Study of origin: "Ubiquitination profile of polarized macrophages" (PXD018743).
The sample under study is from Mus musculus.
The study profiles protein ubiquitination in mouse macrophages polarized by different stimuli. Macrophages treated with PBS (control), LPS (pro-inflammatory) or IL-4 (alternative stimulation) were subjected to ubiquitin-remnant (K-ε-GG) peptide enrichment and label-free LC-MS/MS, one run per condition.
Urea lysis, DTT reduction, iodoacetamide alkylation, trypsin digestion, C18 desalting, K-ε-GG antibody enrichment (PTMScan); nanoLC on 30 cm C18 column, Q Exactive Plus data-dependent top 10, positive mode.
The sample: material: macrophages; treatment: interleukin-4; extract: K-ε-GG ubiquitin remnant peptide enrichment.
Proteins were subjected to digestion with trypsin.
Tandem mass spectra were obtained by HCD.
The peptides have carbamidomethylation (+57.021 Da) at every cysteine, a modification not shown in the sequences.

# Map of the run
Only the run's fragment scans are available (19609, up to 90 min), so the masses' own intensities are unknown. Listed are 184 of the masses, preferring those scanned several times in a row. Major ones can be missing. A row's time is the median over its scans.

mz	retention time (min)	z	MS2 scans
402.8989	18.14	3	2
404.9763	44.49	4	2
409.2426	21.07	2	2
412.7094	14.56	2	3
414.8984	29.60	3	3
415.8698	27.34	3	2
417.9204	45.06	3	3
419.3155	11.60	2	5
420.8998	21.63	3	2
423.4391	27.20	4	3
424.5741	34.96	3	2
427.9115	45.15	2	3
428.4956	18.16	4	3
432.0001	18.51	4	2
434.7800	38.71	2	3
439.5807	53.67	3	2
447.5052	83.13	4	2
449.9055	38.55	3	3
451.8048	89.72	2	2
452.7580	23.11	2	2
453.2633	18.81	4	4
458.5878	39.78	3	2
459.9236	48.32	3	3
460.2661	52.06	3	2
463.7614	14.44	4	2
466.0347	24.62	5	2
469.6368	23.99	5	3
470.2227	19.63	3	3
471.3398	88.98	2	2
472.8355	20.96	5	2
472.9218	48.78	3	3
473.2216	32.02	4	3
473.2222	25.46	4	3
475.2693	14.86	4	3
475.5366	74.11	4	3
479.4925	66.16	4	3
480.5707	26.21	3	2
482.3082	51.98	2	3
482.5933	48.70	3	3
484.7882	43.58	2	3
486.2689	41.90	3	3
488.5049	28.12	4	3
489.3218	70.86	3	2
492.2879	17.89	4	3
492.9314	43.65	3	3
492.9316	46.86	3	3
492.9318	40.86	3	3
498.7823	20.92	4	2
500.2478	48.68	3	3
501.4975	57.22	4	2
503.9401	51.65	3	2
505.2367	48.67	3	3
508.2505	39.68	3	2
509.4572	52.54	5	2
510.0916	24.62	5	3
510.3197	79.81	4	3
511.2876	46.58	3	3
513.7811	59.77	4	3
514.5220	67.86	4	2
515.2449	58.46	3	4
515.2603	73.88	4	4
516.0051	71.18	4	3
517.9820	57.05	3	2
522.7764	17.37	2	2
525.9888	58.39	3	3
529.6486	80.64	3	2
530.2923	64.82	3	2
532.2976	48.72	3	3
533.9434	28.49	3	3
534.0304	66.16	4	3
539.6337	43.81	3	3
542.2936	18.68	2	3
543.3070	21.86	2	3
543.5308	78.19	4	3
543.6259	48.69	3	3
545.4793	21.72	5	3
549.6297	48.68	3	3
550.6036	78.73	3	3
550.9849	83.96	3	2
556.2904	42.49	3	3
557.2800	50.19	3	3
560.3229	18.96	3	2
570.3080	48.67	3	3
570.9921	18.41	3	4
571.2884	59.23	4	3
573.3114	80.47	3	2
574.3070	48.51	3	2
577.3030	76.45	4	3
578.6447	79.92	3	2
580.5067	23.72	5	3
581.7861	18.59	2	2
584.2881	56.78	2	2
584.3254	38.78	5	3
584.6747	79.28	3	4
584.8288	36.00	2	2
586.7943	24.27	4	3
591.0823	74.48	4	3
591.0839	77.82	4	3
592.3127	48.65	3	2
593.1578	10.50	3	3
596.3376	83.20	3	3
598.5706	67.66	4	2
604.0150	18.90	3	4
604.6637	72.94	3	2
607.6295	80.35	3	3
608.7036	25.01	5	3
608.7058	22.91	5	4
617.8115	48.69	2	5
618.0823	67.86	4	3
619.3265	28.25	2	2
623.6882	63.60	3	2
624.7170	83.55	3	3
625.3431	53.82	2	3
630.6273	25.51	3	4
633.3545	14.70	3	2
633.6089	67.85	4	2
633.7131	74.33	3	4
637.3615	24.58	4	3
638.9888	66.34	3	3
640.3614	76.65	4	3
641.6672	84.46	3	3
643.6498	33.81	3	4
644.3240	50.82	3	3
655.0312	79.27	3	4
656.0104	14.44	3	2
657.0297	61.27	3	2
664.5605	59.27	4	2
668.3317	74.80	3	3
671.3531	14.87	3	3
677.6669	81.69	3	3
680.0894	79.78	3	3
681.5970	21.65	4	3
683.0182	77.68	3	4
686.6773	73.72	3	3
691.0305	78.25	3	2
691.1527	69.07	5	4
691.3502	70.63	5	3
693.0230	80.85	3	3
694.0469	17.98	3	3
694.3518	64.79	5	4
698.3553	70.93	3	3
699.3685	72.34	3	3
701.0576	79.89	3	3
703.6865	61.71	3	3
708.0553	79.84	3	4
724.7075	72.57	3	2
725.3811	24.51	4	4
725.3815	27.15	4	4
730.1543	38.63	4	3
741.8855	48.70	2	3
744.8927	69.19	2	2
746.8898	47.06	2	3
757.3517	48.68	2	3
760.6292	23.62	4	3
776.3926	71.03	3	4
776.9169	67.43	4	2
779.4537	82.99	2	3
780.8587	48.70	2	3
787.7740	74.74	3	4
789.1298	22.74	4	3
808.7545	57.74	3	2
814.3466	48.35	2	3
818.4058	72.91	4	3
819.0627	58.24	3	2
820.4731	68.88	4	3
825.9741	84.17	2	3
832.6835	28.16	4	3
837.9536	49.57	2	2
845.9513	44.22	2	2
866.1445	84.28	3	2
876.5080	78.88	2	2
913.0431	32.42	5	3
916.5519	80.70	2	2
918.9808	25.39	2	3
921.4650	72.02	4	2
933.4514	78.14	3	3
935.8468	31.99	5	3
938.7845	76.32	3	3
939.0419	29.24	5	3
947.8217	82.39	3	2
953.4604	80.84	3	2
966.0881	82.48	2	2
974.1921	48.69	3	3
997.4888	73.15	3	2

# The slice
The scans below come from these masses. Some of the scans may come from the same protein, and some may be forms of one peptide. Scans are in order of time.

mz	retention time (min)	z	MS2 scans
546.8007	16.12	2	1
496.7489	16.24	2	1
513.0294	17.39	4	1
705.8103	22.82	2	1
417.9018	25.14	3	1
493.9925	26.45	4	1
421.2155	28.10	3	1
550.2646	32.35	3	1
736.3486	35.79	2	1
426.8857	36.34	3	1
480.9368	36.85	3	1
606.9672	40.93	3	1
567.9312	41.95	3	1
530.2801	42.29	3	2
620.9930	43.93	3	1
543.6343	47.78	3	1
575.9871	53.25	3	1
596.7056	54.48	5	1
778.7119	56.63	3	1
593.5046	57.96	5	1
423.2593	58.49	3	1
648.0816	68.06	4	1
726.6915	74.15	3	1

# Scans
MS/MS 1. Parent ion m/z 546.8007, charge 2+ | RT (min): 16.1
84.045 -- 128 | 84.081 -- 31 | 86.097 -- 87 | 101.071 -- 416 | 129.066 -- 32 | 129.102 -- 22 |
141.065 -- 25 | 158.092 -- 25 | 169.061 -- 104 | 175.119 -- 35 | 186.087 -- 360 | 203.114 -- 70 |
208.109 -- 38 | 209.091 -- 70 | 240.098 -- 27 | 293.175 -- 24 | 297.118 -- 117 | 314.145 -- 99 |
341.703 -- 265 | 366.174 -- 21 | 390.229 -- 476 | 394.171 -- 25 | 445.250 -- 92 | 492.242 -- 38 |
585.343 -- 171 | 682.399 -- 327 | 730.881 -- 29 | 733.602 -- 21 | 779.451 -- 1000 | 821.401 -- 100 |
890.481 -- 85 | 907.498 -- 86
Peak annotations: imm(Q-NH3) at 84.045, imm(Q) at 101.071, a2 at 158.092, b2-NH3 at 169.061, y1 at 175.119, b2 at 186.087, y4++ at 293.175, b3-NH3 at 297.118, b3 at 314.145, y5++ at 341.703, y6++ at 390.229, b4-NH3 at 394.171, y4 at 585.343, y5 at 682.399, y6 at 779.451, y7-NH3 at 890.481
Ranking:
1) GQQPPPAK[+114.0429]R (prob. 99%)

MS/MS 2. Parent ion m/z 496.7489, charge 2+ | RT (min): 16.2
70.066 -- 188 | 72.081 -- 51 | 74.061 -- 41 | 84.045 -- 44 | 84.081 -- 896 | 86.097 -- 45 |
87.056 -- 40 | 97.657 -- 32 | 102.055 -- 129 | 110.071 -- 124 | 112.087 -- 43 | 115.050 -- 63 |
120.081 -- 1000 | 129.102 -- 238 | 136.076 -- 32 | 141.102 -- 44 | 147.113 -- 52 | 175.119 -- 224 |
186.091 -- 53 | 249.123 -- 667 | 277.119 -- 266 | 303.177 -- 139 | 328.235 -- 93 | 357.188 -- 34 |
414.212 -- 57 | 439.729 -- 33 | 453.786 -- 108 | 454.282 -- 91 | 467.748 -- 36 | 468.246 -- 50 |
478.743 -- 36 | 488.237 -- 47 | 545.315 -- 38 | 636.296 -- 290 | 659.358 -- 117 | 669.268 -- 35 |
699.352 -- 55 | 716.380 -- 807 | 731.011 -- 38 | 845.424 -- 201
Peak annotations: imm(E-H2O) at 84.045, imm(N) at 87.056, imm(E) at 102.055, imm(R-NH3) at 112.087, imm(F) at 120.081, y1 at 175.119, a2 at 249.123, b2 at 277.119, y2 at 303.177, NK[+114.0429] internal at 357.188, y6-H2O++ at 414.212, p-NH3++ at 488.237, y3 at 545.315, y4 at 659.358, y5-NH3 at 699.352, y5 at 716.380, y6 at 845.424
Ranking:
1) FEGNK[+114.0429]QR (prob. 99%)

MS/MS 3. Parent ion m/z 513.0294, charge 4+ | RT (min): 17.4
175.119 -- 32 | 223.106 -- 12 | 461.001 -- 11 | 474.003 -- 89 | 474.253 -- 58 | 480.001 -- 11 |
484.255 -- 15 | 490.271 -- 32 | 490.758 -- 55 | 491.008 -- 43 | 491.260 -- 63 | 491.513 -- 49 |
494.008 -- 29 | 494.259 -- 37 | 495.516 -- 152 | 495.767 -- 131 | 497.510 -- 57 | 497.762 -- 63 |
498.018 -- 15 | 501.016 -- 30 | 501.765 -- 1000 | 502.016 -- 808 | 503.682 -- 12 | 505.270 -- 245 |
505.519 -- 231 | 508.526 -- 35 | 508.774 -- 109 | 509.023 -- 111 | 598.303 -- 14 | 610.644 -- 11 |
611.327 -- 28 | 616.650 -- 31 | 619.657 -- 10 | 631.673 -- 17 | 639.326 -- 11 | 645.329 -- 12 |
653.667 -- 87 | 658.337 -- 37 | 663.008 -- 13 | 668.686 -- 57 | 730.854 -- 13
Peak annotations: no assignments
Ranking: not identified

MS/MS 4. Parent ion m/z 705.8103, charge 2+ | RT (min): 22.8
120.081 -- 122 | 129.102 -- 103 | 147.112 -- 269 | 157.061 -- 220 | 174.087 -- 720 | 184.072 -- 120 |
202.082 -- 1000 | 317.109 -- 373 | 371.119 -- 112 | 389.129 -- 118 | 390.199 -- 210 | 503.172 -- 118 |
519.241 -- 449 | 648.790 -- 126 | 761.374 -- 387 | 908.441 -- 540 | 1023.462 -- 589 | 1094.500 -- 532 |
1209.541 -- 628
Peak annotations: imm(F) at 120.081, y1-H2O at 129.102, y1 at 147.112, a2 at 174.087, b2-H2O at 184.072, b2 at 202.082, b3 at 317.109, b4-NH3 at 371.119, SDAD internal at 389.129, y3 at 390.199, b5 at 503.172, y4 at 519.241, y10++ at 648.790, y5 at 761.374, y6 at 908.441, y7 at 1023.462, y8 at 1094.500, y9 at 1209.541
Ranking:
1) NSDADFK[+114.0429]ENEK (prob. 99%)

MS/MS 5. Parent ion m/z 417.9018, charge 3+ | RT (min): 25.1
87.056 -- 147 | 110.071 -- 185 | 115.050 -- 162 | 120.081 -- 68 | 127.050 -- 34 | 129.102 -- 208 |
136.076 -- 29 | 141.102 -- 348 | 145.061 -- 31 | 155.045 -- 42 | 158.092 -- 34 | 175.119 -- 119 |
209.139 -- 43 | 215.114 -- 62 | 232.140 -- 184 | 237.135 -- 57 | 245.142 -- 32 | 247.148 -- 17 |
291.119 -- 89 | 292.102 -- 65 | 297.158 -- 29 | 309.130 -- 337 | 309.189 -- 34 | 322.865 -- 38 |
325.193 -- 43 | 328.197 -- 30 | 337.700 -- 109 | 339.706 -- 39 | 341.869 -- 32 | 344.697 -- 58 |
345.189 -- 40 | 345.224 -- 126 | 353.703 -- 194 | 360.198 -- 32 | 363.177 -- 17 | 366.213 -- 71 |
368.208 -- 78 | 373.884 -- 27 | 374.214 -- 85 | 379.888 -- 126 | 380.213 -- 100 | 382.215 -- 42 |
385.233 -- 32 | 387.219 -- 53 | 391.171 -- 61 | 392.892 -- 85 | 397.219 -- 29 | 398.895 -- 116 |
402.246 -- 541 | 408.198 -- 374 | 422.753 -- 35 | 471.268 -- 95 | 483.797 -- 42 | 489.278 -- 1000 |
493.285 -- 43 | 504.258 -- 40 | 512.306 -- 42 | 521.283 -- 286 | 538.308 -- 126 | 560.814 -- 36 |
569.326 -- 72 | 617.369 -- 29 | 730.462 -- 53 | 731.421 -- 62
Peak annotations: imm(N) at 87.056, imm(H) at 110.071, SG-H2O internal at 127.050, SG internal at 145.061, b2-NH3 at 155.045, y1-NH3 at 158.092, y1 at 175.119, HV-CO internal at 209.139, y2-NH3 at 215.114, y2 at 232.140, HV internal at 237.135, y5++ at 245.142, b3-H2O at 291.119, b3-NH3 at 292.102, b3 at 309.130, y3-NH3 at 328.197, y3 at 345.224, y6++ at 366.213, b6++ at 382.215, b4-NH3 at 391.171, y10+++ at 398.895, y4 at 402.246, b4 at 408.198, y7++ at 422.753, y5-H2O at 471.268, y5 at 489.278, a5 at 493.285, b5-NH3 at 504.258, b5 at 521.283, y6 at 731.421
Ranking:
1) GNHVLK[+114.0429]SGLGR (prob. 99%)

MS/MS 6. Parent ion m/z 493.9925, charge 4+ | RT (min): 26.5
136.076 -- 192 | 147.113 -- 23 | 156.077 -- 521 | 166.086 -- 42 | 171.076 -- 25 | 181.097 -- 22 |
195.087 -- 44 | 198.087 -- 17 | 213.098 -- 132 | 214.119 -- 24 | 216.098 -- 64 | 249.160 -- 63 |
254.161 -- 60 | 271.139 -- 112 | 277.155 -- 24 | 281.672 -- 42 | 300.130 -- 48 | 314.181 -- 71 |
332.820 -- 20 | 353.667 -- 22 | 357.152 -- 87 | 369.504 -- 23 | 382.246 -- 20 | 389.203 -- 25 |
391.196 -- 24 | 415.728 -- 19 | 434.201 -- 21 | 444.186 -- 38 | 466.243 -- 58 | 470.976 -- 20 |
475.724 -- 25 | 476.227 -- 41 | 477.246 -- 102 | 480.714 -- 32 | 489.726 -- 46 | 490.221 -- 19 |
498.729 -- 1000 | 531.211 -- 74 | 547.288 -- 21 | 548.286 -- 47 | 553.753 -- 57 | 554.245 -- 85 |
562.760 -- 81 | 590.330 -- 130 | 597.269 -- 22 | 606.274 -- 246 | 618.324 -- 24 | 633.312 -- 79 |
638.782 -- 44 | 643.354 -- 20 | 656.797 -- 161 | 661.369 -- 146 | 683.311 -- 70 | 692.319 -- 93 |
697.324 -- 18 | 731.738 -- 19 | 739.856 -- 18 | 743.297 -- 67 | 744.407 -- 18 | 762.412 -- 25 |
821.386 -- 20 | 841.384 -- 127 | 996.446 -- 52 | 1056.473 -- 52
Peak annotations: imm(Y) at 136.076, y1 at 156.077, y2-H2O at 195.087, SQ-H2O internal at 198.087, y2 at 213.098, SQ internal at 216.098, YL-CO internal at 249.160, PR internal at 254.161, YL internal at 277.155, y3 at 300.130, b2 at 314.181, y10+++ at 332.820, y4 at 357.152, y5 at 444.186, PRPD internal at 466.243, b3 at 477.246, y10-NH3++ at 490.221, y10++ at 498.729, y6 at 531.211, y11-H2O++ at 553.753, y11-NH3++ at 554.245, y11++ at 562.760, b4 at 590.330, y12-H2O++ at 597.269, y12++ at 606.274, b5-H2O at 643.354, y13++ at 656.797, b5 at 661.369, y14-H2O++ at 683.311, y14++ at 692.319, y15-H2O++ at 739.856, y8 at 743.297, b6-H2O at 744.407, b6 at 762.412, y16-H2O++ at 821.386, y10 at 996.446
Ranking:
1) AK[+114.0429]YLATSQPRPDSSGSGH (prob. 99%)

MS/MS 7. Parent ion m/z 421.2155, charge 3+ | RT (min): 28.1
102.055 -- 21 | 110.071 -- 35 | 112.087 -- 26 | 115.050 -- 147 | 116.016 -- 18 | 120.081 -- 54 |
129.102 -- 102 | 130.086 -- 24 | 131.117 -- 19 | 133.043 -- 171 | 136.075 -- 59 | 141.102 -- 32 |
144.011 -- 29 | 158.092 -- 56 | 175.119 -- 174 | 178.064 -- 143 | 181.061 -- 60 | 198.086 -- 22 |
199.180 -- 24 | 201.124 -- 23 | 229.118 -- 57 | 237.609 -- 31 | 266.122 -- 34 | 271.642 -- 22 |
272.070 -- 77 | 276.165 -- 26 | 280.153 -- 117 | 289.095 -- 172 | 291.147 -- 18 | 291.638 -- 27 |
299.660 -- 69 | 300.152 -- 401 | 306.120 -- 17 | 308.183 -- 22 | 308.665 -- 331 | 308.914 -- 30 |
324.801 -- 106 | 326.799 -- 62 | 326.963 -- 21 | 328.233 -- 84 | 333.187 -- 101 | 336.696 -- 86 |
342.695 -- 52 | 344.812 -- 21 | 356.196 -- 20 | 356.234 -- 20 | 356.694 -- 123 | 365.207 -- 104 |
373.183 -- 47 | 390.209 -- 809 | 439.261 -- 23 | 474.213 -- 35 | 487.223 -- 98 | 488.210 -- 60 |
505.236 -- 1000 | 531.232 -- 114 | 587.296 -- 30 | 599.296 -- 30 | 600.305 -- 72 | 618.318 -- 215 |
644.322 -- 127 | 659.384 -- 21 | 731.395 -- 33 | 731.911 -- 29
Peak annotations: imm(R-NH3) at 112.087, GG internal at 115.050, a1 at 133.043, y1-NH3 at 158.092, y1 at 175.119, LD-CO internal at 201.124, LD internal at 229.118, b3++ at 266.122, b2-NH3 at 272.070, y2 at 276.165, b2 at 289.095, y3 at 333.187, y4-NH3 at 373.183, y4 at 390.209, y5-H2O at 487.223, y5-NH3 at 488.210, y5 at 505.236, b3 at 531.232, y6-H2O at 600.305, y6 at 618.318, b4 at 644.322, y7 at 731.395
Ranking:
1) CQK[+114.0429]LLDGGTR (prob. 99%)

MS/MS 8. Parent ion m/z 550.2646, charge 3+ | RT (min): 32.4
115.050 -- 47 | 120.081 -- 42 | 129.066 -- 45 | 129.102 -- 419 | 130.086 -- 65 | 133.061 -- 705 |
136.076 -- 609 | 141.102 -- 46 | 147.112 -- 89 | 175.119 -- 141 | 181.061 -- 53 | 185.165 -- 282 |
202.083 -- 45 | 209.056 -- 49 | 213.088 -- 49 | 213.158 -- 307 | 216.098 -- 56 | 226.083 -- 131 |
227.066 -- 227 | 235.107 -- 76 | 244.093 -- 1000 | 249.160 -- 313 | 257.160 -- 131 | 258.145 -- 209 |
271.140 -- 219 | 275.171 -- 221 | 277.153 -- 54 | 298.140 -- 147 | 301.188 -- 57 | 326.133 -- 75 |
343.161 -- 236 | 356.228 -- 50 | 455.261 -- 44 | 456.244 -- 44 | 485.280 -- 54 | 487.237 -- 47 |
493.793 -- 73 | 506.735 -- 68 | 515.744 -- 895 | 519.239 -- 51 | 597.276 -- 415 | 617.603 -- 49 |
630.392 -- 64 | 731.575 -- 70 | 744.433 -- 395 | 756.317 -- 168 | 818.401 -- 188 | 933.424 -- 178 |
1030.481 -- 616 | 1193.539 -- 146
Peak annotations: y1-H2O at 129.102, y1-NH3 at 130.086, imm(Y) at 136.076, y1 at 147.112, VI-CO internal at 185.165, PD internal at 213.088, VI internal at 213.158, a2 at 216.098, b2-H2O at 226.083, b2-NH3 at 227.066, b2 at 244.093, IY-CO internal at 249.160, y2-H2O at 257.160, y2-NH3 at 258.145, y2 at 275.171, IY internal at 277.153, b3-NH3 at 326.133, b3 at 343.161, b4 at 456.244, y8-H2O++ at 506.735, y8++ at 515.744, y4 at 519.239, y9++ at 597.276, PDGK[+114.0429]ED internal at 756.317, y6 at 818.401, y7 at 933.424, y8 at 1030.481, y9 at 1193.539
Ranking:
1) DQVIYPDGK[+114.0429]EDQK (prob. 99%)

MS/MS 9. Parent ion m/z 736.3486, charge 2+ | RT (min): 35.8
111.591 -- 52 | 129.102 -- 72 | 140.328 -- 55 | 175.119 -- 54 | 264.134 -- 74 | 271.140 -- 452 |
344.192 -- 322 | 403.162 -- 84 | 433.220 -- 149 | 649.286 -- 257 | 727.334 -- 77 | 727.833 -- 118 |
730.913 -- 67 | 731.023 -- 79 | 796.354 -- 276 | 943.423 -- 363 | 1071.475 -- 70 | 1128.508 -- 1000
Peak annotations: y1 at 175.119, b2 at 344.192, y4 at 433.220, y6 at 649.286, p-H2O++ at 727.334, p-NH3++ at 727.833, y7 at 796.354, y8 at 943.423, y9 at 1071.475, y10 at 1128.508
Ranking:
1) TK[+114.0429]GQFFTDSNGR (prob. 99%)

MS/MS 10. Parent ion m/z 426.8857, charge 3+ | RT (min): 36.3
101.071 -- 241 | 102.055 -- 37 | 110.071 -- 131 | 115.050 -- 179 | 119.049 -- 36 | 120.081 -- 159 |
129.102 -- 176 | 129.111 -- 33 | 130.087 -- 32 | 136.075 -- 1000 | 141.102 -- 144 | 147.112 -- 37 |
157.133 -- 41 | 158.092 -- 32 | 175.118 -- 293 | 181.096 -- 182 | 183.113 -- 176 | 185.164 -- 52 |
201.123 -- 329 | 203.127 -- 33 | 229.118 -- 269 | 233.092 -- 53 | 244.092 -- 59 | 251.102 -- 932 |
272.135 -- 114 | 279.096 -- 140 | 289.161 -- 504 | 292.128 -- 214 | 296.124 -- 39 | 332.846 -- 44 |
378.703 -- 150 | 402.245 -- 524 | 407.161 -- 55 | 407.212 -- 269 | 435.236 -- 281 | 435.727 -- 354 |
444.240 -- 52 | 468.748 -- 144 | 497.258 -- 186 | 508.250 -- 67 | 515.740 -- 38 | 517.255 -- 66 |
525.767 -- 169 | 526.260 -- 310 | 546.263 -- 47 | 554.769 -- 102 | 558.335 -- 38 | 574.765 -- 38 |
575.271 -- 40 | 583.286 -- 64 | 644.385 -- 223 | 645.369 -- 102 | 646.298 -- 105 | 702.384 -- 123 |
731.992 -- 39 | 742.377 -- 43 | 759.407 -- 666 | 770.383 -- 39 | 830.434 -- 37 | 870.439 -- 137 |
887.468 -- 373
Peak annotations: imm(Q) at 101.071, imm(Y) at 136.075, y1-NH3 at 158.092, y1 at 175.118, a2 at 201.123, b2 at 229.118, QD internal at 244.092, DY-CO internal at 251.102, y2-NH3 at 272.135, DY internal at 279.096, y2 at 289.161, YQ internal at 292.128, y3 at 402.245, y6-H2O++ at 435.236, y6-NH3++ at 435.727, y6++ at 444.240, y7-NH3++ at 517.255, y7++ at 525.767, y8-NH3++ at 574.765, y8-NH3++ isotope at 575.271, y8++ at 583.286, y4 at 644.385, y5-NH3 at 742.377, y5 at 759.407, y6-NH3 at 870.439, y6 at 887.468
Ranking:
1) IDYQDK[+114.0429]LNR (prob. 99%)

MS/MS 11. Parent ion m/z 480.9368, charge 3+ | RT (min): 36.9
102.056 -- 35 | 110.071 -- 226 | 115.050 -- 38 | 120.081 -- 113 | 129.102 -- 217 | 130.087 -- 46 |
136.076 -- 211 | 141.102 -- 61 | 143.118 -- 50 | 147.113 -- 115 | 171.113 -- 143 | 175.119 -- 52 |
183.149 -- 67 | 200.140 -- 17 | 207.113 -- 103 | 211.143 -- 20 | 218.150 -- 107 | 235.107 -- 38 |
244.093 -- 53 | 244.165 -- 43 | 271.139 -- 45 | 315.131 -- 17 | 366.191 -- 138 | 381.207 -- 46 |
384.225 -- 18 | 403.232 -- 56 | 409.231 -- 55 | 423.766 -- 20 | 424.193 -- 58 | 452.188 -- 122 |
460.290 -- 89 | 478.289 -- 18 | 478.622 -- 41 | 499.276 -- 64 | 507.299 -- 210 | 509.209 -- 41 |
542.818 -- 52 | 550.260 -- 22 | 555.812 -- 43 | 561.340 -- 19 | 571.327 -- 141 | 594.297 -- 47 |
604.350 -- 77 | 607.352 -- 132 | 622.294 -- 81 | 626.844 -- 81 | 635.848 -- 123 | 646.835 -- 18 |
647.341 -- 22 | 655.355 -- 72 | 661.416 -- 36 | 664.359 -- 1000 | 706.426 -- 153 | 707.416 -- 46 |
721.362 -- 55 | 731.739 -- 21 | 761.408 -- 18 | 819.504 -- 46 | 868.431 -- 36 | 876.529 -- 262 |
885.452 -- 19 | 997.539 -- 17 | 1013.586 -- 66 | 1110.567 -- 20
Peak annotations: imm(E) at 102.056, imm(H) at 110.071, imm(F) at 120.081, y1-H2O at 129.102, y1-NH3 at 130.087, a2 at 143.118, y1 at 147.113, b2 at 171.113, y2-H2O at 200.140, y2 at 218.150, GEG internal at 244.093, GEGA internal at 315.131, y3 at 460.290, y8++ at 507.299, y9++ at 542.818, y10++ at 571.327, a7 at 594.297, y4 at 607.352, b7 at 622.294, y11-H2O++ at 626.844, y11++ at 635.848, y12-H2O++ at 655.355, y12++ at 664.359, y5 at 706.426, y6 at 819.504, y7 at 876.529, y8 at 1013.586
Ranking:
1) IGEGAHGIVFK[+114.0429]AK (prob. 99%)

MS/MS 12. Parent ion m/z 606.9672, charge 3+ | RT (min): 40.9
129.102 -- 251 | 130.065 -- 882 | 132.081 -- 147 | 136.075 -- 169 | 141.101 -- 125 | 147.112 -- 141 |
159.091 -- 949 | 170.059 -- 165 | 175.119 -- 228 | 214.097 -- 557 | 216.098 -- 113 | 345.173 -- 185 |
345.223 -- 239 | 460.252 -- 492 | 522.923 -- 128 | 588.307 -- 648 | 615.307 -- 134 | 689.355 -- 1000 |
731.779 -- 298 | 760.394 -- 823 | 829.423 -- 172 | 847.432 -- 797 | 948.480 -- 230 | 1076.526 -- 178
Peak annotations: imm(W) at 159.091, y1 at 175.119, a2 at 345.173, y3 at 345.223, y4 at 460.252, y5 at 588.307, b3 at 615.307, y6 at 689.355, y7 at 760.394, y8-H2O at 829.423, y8 at 847.432, y9 at 948.480, y10 at 1076.526
Ranking:
1) WWK[+114.0429]QQTSATQDAVR (prob. 99%)

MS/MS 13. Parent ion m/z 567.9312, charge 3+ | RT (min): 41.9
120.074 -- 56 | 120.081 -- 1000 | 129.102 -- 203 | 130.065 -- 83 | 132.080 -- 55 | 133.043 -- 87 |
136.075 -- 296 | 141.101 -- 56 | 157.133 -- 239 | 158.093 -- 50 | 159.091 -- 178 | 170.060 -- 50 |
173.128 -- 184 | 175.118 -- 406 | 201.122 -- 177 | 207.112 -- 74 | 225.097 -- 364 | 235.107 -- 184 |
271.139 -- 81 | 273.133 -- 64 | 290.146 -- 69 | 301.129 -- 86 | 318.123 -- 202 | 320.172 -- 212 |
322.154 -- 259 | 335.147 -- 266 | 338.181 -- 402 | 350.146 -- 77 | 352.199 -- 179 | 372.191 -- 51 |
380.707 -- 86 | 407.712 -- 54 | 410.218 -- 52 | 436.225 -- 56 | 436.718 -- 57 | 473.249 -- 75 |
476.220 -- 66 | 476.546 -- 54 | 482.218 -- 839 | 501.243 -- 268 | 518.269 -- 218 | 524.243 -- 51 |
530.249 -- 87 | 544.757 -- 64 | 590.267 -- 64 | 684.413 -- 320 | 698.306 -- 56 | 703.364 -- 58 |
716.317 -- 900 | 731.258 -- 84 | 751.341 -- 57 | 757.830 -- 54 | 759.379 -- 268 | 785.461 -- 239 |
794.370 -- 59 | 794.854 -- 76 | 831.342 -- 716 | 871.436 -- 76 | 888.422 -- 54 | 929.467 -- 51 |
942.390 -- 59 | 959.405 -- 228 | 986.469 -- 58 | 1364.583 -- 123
Peak annotations: imm(F) at 120.081, imm(C(cam)) at 133.043, imm(Y) at 136.075, y1-NH3 at 158.093, a2 at 173.128, y1 at 175.118, b2 at 201.122, FS-CO internal at 207.112, SH internal at 225.097, FS internal at 235.107, HY-CO internal at 273.133, HY internal at 301.129, y2-NH3 at 318.123, b3-H2O at 320.172, y2 at 335.147, b3 at 338.181, y5-NH3++ at 350.146, b5++ at 372.191, b6++ at 436.225, a4 at 473.249, y3 at 482.218, b4 at 501.243, y5-H2O at 698.306, y5 at 716.317, y10++ at 751.341, y11++ at 794.854, y6 at 831.342, b6 at 871.436, y7-NH3 at 942.390, y7 at 959.405, b7 at 986.469, y9 at 1364.583
Ranking:
1) LSHYK[+114.0429]QN[+0.9840]FSFCR (prob. 90%)

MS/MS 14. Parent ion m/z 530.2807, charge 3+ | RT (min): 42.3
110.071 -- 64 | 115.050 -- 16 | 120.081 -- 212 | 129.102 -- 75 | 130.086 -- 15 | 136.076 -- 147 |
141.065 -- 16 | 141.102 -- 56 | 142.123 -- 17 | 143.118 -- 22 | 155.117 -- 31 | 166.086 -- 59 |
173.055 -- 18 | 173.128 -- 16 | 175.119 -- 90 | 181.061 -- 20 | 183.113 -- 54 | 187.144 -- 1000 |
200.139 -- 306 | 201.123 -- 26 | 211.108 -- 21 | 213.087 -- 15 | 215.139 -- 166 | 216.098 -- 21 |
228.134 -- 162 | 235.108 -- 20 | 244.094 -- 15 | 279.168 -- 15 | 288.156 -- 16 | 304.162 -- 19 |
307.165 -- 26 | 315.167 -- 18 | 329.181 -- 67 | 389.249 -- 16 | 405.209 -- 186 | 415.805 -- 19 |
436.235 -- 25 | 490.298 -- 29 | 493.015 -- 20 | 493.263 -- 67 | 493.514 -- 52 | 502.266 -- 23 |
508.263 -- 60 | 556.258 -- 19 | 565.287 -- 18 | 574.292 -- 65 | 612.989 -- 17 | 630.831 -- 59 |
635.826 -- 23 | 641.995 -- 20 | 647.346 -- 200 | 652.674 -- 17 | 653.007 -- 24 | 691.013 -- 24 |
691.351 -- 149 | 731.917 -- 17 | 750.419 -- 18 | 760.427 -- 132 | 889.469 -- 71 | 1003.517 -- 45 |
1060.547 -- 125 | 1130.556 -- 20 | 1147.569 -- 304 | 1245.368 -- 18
Peak annotations: LS-CO internal at 173.128, y1 at 175.119, LS-H2O internal at 183.113, a2 at 187.144, LN-CO internal at 200.139, LS internal at 201.123, b2 at 215.139, NE-CO internal at 216.098, LN internal at 228.134, NE internal at 244.094, y2 at 304.162, NLS internal at 315.167, b3 at 329.181, y3 at 405.209, y6-H2O++ at 436.235, y7-H2O++ at 493.263, y7++ at 502.266, y9-H2O++ at 565.287, y9++ at 574.292, y10++ at 630.831, y4 at 647.346, y5 at 760.427, y6 at 889.469, y7 at 1003.517, y8 at 1060.547, y9-NH3 at 1130.556, y9 at 1147.569
Ranking:
1) TLNLSGNELK[+114.0429]TER (prob. 99%)

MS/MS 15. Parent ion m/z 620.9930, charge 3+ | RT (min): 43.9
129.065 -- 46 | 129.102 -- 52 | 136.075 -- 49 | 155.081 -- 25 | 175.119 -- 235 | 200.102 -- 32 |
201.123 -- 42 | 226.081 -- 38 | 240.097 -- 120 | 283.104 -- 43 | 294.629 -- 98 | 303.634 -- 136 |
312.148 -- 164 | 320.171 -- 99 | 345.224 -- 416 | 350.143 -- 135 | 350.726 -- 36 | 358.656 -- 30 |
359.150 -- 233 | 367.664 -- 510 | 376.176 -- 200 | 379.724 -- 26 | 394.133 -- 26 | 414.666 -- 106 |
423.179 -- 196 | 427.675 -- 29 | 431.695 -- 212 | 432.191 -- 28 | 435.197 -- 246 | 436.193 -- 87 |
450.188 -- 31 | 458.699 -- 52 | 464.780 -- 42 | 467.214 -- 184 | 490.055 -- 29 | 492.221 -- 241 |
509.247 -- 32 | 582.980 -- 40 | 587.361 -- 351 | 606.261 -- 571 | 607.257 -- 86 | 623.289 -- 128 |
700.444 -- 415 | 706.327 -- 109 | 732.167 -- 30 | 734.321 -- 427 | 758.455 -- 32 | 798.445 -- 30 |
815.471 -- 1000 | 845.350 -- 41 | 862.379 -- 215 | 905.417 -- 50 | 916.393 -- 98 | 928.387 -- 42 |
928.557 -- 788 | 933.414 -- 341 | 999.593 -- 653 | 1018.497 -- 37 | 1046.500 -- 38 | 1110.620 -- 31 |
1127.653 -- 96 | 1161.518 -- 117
Peak annotations: imm(Y) at 136.075, y1 at 175.119, QA internal at 200.102, b5-H2O++ at 294.629, b5++ at 303.634, b2 at 320.171, y3 at 345.224, y5++ at 350.726, b6-H2O++ at 358.656, b6-NH3++ at 359.150, b6++ at 367.664, b7-NH3++ at 423.179, b7++ at 431.695, b3 at 435.197, b8-NH3++ at 458.699, y7++ at 464.780, b8++ at 467.214, b4 at 492.221, y4 at 587.361, b5 at 606.261, y5 at 700.444, a6 at 706.327, b6 at 734.321, y6-NH3 at 798.445, y6 at 815.471, b7-NH3 at 845.350, b7 at 862.379, a8 at 905.417, b8-NH3 at 916.393, y7 at 928.557, b8 at 933.414, y8 at 999.593, b9 at 1046.500, y9-NH3 at 1110.620, y9 at 1127.653, b10 at 1161.518
Ranking:
1) RYDGNQQALDLK[+114.0429]GLR (prob. 99%)

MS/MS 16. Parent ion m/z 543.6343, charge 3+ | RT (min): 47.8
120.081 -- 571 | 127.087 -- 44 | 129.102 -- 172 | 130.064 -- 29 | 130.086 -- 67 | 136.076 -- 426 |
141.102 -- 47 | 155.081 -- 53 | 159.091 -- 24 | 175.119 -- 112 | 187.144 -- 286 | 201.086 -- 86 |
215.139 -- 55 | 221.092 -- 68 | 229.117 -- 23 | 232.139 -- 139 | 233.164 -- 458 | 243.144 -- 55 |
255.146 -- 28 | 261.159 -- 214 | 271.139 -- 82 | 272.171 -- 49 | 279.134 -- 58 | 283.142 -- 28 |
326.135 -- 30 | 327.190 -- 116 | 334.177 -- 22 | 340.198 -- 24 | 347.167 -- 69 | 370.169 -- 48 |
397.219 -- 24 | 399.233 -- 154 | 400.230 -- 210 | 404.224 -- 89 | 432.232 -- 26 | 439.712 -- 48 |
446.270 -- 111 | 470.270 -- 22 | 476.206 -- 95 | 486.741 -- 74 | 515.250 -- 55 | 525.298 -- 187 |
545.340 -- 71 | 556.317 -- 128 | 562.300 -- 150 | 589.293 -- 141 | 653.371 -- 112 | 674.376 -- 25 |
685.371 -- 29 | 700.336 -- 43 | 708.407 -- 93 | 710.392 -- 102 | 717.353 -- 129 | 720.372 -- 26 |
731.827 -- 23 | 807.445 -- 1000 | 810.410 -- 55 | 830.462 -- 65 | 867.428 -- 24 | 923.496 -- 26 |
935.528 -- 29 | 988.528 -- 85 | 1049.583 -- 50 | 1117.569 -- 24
Peak annotations: imm(F) at 120.081, PG-CO internal at 127.087, imm(Y) at 136.076, PG internal at 155.081, y1 at 175.119, YG internal at 221.092, a2 at 233.164, y2-NH3 at 255.146, b2 at 261.159, y2 at 272.171, y7++ at 327.190, K[+114.0429]P internal at 340.198, K[+114.0429]PG internal at 397.219, GVK[+114.0429] internal at 399.233, y4 at 400.230, y9++ at 404.224, y10++ at 525.298, y6 at 556.317, b5-H2O at 562.300, y7 at 653.371, y8 at 710.392, y9 at 807.445, y10 at 1049.583
Ranking:
1) LFYGVK[+114.0429]PGPGVGAPR (prob. 99%)

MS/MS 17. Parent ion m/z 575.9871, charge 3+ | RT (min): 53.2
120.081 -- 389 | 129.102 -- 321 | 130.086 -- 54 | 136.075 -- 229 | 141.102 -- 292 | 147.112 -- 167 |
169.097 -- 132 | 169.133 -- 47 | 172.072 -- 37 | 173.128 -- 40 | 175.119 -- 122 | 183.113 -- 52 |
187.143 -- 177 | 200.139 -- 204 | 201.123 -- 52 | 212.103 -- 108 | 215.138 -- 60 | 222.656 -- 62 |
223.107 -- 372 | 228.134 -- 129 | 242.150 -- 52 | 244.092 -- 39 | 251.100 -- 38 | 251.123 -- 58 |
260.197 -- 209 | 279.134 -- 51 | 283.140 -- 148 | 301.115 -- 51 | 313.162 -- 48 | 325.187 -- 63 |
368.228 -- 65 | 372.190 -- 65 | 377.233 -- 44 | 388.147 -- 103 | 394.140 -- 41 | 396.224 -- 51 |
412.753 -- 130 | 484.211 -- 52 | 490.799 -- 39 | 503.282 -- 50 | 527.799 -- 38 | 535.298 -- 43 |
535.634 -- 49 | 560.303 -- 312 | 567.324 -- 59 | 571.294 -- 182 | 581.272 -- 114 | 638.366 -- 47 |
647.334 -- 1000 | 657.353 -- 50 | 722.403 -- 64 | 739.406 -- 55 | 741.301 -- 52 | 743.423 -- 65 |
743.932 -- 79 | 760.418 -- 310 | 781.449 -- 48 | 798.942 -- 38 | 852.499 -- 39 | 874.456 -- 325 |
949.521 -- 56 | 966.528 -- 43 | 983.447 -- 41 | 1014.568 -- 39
Peak annotations: y1-H2O at 129.102, y1-NH3 at 130.086, a2 at 141.102, y1 at 147.112, b2 at 169.097, GN internal at 172.072, LS-CO internal at 173.128, LS-H2O internal at 183.113, TL-CO internal at 187.143, NL-CO internal at 200.139, LS internal at 201.123, PN internal at 212.103, TL internal at 215.138, NL internal at 228.134, NE internal at 244.092, y2 at 260.197, b3 at 283.140, GNE internal at 301.115, PNL internal at 325.187, a4 at 368.228, NLSG internal at 372.190, SGNE internal at 388.147, b4 at 396.224, y4 at 503.282, y5 at 560.303, PNLK[+114.0429] internal at 567.324, b5 at 638.366, y6 at 647.334, y11-NH3++ at 657.353, y12++ at 722.403, b6 at 739.406, y7 at 760.418, b7 at 852.499, y8 at 874.456, b8 at 966.528
Ranking:
1) APNLK[+114.0429]TLNLSGNELK (prob. 99%)

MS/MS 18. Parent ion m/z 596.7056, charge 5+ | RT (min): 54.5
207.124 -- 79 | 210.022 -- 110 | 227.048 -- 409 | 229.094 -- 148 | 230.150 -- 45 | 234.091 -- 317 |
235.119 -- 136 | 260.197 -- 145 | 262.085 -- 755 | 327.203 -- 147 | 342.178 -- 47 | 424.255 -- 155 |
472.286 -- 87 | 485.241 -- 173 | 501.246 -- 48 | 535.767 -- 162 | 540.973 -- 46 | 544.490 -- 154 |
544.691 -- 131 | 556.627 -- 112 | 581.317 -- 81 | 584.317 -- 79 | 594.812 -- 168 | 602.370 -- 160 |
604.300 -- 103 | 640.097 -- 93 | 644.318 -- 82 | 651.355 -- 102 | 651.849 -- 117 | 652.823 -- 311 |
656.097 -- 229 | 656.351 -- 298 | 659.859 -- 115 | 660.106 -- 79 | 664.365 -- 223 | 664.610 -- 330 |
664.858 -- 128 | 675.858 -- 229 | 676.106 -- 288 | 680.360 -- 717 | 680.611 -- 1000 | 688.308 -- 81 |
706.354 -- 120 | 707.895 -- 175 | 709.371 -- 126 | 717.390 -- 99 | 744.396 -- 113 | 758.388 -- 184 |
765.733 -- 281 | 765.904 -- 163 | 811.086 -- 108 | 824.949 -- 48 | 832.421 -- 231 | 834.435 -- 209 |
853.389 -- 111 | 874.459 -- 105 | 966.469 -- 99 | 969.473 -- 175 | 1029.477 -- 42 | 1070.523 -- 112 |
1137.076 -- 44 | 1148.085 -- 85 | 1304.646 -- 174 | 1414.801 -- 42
Peak annotations: a2 at 234.091, y2 at 260.197, b2 at 262.085, PTK internal at 327.203, PPTK internal at 424.255, y8++ at 485.241, y9++ at 535.767, y24^5 at 544.490, y24^5 isotope at 544.691, y14+++ at 556.627, y5 at 602.370, y10++ at 604.300, y11-NH3++ at 644.318, y11++ at 652.823, y12++ at 709.371, y6 at 717.390, y20+++ at 765.733, y13++ at 765.904, y7 at 832.421, y14++ at 834.435, y23+++ at 874.459, y8 at 969.473, y9 at 1070.523, y20++ at 1148.085, y11 at 1304.646
Ranking:
1) TCPPTKPGM[+15.9949]LNVHLLPHTHDDVGWLK (prob. 99%)

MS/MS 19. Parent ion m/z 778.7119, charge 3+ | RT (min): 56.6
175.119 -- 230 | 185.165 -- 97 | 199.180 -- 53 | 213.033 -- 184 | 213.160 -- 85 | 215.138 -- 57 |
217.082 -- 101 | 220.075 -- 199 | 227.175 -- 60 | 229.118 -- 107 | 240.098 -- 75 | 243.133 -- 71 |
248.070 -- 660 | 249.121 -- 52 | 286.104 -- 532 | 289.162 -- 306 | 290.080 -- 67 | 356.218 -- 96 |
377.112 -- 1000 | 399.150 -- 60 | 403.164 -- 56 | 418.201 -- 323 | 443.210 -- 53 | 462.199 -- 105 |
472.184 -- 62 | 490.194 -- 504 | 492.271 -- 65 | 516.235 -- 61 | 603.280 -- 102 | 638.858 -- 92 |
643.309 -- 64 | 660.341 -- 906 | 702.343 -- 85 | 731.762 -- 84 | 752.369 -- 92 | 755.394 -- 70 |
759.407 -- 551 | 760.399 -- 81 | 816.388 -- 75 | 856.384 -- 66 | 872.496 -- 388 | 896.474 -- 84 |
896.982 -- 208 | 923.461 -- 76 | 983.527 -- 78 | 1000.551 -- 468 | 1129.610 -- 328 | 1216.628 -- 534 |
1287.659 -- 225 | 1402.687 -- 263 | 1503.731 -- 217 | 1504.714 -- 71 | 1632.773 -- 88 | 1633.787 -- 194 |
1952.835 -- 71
Peak annotations: y1 at 175.119, LV-CO internal at 185.165, IL-CO internal at 199.180, LV internal at 213.160, EI-CO internal at 215.138, TD internal at 217.082, a2 at 220.075, IL internal at 227.175, VE internal at 229.118, EI internal at 243.133, b2 at 248.070, y2 at 289.162, CE internal at 290.080, EIL internal at 356.218, b3 at 377.112, CEI internal at 403.164, y3 at 418.201, a4 at 462.199, b4-H2O at 472.184, b4 at 490.194, y7-NH3++ at 492.271, b5 at 603.280, y4-NH3 at 643.309, y4 at 660.341, b6 at 702.343, y12++ at 752.369, y5 at 759.407, y6 at 872.496, y7-NH3 at 983.527, y7 at 1000.551, y8 at 1129.610, y9 at 1216.628, y10 at 1287.659, y11 at 1402.687, y12 at 1503.731, y13 at 1632.773
Ranking:
1) SCEILVETDASEQLVK[+114.0429]ENR (prob. 99%)

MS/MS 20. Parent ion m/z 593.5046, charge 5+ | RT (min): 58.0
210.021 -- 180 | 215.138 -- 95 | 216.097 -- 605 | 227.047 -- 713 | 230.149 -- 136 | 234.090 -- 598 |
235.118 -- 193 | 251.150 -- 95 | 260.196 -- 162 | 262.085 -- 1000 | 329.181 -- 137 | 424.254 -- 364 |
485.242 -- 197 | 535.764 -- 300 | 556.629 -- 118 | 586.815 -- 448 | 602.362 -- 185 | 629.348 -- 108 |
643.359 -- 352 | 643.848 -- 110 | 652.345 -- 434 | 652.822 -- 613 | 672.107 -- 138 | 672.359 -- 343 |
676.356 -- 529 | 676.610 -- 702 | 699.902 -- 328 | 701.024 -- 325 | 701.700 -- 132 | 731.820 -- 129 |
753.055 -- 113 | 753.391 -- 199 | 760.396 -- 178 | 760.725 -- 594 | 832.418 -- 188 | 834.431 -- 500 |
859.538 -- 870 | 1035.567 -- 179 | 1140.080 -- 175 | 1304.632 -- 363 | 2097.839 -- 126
Compared with scan 18, the neutral mass is about 16.01 Da lighter. Recurring here: that scan's y5, y7, y8++, y9++, y11, y11++, y14++ and y14+++. Shifted by that mass, divided by the ion's charge: that scan's y20++ to 1140.080, y20+++ to 760.396.
Peak annotations: a2 at 234.090, y2 at 260.196, b2 at 262.085, PPTK internal at 424.254, y8++ at 485.242, y9++ at 535.764, y14+++ at 556.629, y5 at 602.362, y11++ at 652.822, y20+++ at 760.396, y7 at 832.418, y14++ at 834.431, y20++ at 1140.080, y11 at 1304.632
Ranking:
1) TCPPTKPGMLNVHLLPHTHDDVGWLK (prob. 90%)

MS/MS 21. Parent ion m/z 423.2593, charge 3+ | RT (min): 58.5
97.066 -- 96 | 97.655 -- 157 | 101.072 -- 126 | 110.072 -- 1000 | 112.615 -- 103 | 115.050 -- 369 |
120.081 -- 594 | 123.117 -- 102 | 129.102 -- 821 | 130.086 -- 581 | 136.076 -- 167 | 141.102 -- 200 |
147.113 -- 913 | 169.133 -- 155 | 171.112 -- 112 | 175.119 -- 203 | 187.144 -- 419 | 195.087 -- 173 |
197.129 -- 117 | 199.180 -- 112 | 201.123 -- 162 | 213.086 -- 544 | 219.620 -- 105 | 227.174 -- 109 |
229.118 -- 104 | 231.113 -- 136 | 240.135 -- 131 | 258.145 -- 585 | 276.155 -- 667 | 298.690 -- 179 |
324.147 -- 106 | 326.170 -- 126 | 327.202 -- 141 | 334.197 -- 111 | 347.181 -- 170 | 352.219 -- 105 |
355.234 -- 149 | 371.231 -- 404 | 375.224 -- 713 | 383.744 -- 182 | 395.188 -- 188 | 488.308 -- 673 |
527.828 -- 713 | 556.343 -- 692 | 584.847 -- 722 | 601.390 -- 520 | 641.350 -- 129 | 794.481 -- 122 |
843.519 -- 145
Peak annotations: y1-H2O at 129.102, y1-NH3 at 130.086, y1 at 147.113, a2 at 169.133, b2 at 197.129, y2-H2O at 258.145, y2 at 276.155, PDL internal at 326.170, b5++ at 334.197, y3 at 375.224, y4 at 488.308, y9++ at 584.847, y5 at 601.390, PDLK[+114.0429]LL internal at 794.481, y6 at 843.519
Ranking:
1) VPDLK[+114.0429]LLVEK (prob. 99%)

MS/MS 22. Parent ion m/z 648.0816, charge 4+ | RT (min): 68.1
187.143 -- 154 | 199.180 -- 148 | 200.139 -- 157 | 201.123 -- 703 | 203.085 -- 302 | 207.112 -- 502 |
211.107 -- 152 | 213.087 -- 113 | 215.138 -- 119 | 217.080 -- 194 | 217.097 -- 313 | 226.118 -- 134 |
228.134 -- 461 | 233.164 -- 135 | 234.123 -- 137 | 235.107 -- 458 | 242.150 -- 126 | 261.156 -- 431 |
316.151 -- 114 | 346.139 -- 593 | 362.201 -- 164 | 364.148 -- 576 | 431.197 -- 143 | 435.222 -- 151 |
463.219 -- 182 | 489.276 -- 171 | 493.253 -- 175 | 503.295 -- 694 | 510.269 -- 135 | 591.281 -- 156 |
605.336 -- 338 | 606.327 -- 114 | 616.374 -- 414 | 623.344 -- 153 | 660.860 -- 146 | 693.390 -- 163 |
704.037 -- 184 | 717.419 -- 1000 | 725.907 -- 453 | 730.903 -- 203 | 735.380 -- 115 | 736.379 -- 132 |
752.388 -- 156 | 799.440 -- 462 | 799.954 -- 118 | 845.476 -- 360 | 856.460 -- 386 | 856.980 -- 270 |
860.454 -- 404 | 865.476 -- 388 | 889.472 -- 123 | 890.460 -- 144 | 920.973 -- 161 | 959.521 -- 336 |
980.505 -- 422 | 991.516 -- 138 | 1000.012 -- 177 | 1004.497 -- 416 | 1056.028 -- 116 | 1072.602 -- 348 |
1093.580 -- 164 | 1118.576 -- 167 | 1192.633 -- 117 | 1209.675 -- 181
Peak annotations: TL-CO internal at 187.143, VQ-CO internal at 200.139, a2 at 207.112, TL internal at 215.138, SE internal at 217.080, b2-H2O at 217.097, VQ internal at 228.134, b2 at 235.107, IQ internal at 242.150, y2 at 261.156, SEV internal at 316.151, b3-H2O at 346.139, b3 at 364.148, a4 at 435.222, b4 at 463.219, IQHN internal at 493.253, y3 at 503.295, b5 at 591.281, y9++ at 605.336, y4 at 616.374, y10-NH3++ at 660.860, y5 at 717.419, y11++ at 725.907, y12++ at 799.440, y6 at 845.476, y13++ at 856.460, y14++ at 920.973, y16-NH3++ at 991.516, y16++ at 1000.012, y8 at 1072.602, y9-NH3 at 1192.633, y9 at 1209.675
Ranking:
1) FSEVQGTENFIQHNLQTLK[+114.0429]NK (prob. 99%)

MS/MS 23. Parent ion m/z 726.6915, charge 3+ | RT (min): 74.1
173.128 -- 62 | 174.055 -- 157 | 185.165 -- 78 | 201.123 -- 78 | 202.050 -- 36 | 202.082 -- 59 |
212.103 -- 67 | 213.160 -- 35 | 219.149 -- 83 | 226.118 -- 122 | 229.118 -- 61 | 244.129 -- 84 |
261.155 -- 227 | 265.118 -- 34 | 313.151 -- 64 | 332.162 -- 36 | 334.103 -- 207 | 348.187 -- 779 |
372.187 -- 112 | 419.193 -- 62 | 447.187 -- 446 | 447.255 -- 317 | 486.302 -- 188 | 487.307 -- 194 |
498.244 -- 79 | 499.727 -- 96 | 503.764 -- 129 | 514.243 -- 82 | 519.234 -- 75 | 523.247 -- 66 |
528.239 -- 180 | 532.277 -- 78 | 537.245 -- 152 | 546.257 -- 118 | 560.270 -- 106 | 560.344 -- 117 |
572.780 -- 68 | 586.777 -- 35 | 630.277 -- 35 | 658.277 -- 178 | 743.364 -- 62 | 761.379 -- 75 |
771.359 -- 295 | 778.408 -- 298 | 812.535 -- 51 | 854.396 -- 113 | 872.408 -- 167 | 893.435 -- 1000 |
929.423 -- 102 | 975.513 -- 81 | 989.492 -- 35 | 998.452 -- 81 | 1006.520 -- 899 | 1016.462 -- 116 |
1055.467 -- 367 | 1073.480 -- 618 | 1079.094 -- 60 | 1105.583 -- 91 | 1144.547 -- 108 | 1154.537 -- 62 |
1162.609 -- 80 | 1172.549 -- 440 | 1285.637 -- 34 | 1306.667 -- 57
Peak annotations: no assignments
Ranking: unassigned

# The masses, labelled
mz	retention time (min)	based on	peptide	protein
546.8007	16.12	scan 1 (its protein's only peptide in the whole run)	GQQPPPAK[+114.0429]R	Zswim6 (rests on one peptide)
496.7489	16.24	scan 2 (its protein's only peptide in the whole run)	FEGNK[+114.0429]QR	Nxt1 (rests on one peptide)
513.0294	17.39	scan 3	not assigned	-
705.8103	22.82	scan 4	NSDADFK[+114.0429]ENEK	Nsmce2
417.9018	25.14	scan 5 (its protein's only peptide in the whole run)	GNHVLK[+114.0429]SGLGR	Nip7 (rests on one peptide)
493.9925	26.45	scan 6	AK[+114.0429]YLATSQPRPDSSGSGH	Ttyh3
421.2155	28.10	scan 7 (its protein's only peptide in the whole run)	CQK[+114.0429]LLDGGTR	Pop7 (rests on one peptide)
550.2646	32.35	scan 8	DQVIYPDGK[+114.0429]EDQK	Abcd3
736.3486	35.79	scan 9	TK[+114.0429]GQFFTDSNGR	Man2b1
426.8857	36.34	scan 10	IDYQDK[+114.0429]LNR	Man2b1
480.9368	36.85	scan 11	IGEGAHGIVFK[+114.0429]AK	Cdk20
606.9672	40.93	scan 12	WWK[+114.0429]QQTSATQDAVR	Man2b1
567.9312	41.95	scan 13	LSHYK[+114.0429]QN[+0.9840]FSFCR	Man2b1
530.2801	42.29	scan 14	TLNLSGNELK[+114.0429]TER	Nxf1
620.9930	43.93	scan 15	RYDGNQQALDLK[+114.0429]GLR	Nxf1
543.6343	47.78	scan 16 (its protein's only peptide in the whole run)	LFYGVK[+114.0429]PGPGVGAPR	Ppp1r18 (rests on one peptide)
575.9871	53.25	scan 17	APNLK[+114.0429]TLNLSGNELK	Nxf1
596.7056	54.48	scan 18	TCPPTKPGM[+15.9949]LNVHLLPHTHDDVGWLK	Man2b1
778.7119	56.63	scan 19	SCEILVETDASEQLVK[+114.0429]ENR	Cd300ld3
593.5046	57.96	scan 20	TCPPTKPGMLNVHLLPHTHDDVGWLK	Man2b1
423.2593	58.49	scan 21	VPDLK[+114.0429]LLVEK	Nsmce2
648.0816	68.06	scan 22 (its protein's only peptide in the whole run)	FSEVQGTENFIQHNLQTLK[+114.0429]NK	Lpar6 (rests on one peptide)
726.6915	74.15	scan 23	not assigned	-

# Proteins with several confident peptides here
- Scans 4 and 21: 2 peptides of E3 SUMO-protein ligase NSE2 (Nsmce2, Q91VT1). These scans cover residues 97-106 and 115-125 of its 247 residues.
- Scans 9, 10, 12, 13, 18 and 20: 5 peptides of Lysosomal alpha-mannosidase (Man2b1, O09159). These scans cover residues 54-79, 127-140, 221-229, 483-494 and 740-751 of its 1013 residues.
- Scans 14, 15 and 17: 3 peptides of Nuclear RNA export factor 1 (Nxf1, Q99JX7). These scans cover residues 218-232 and 289-306 of its 618 residues.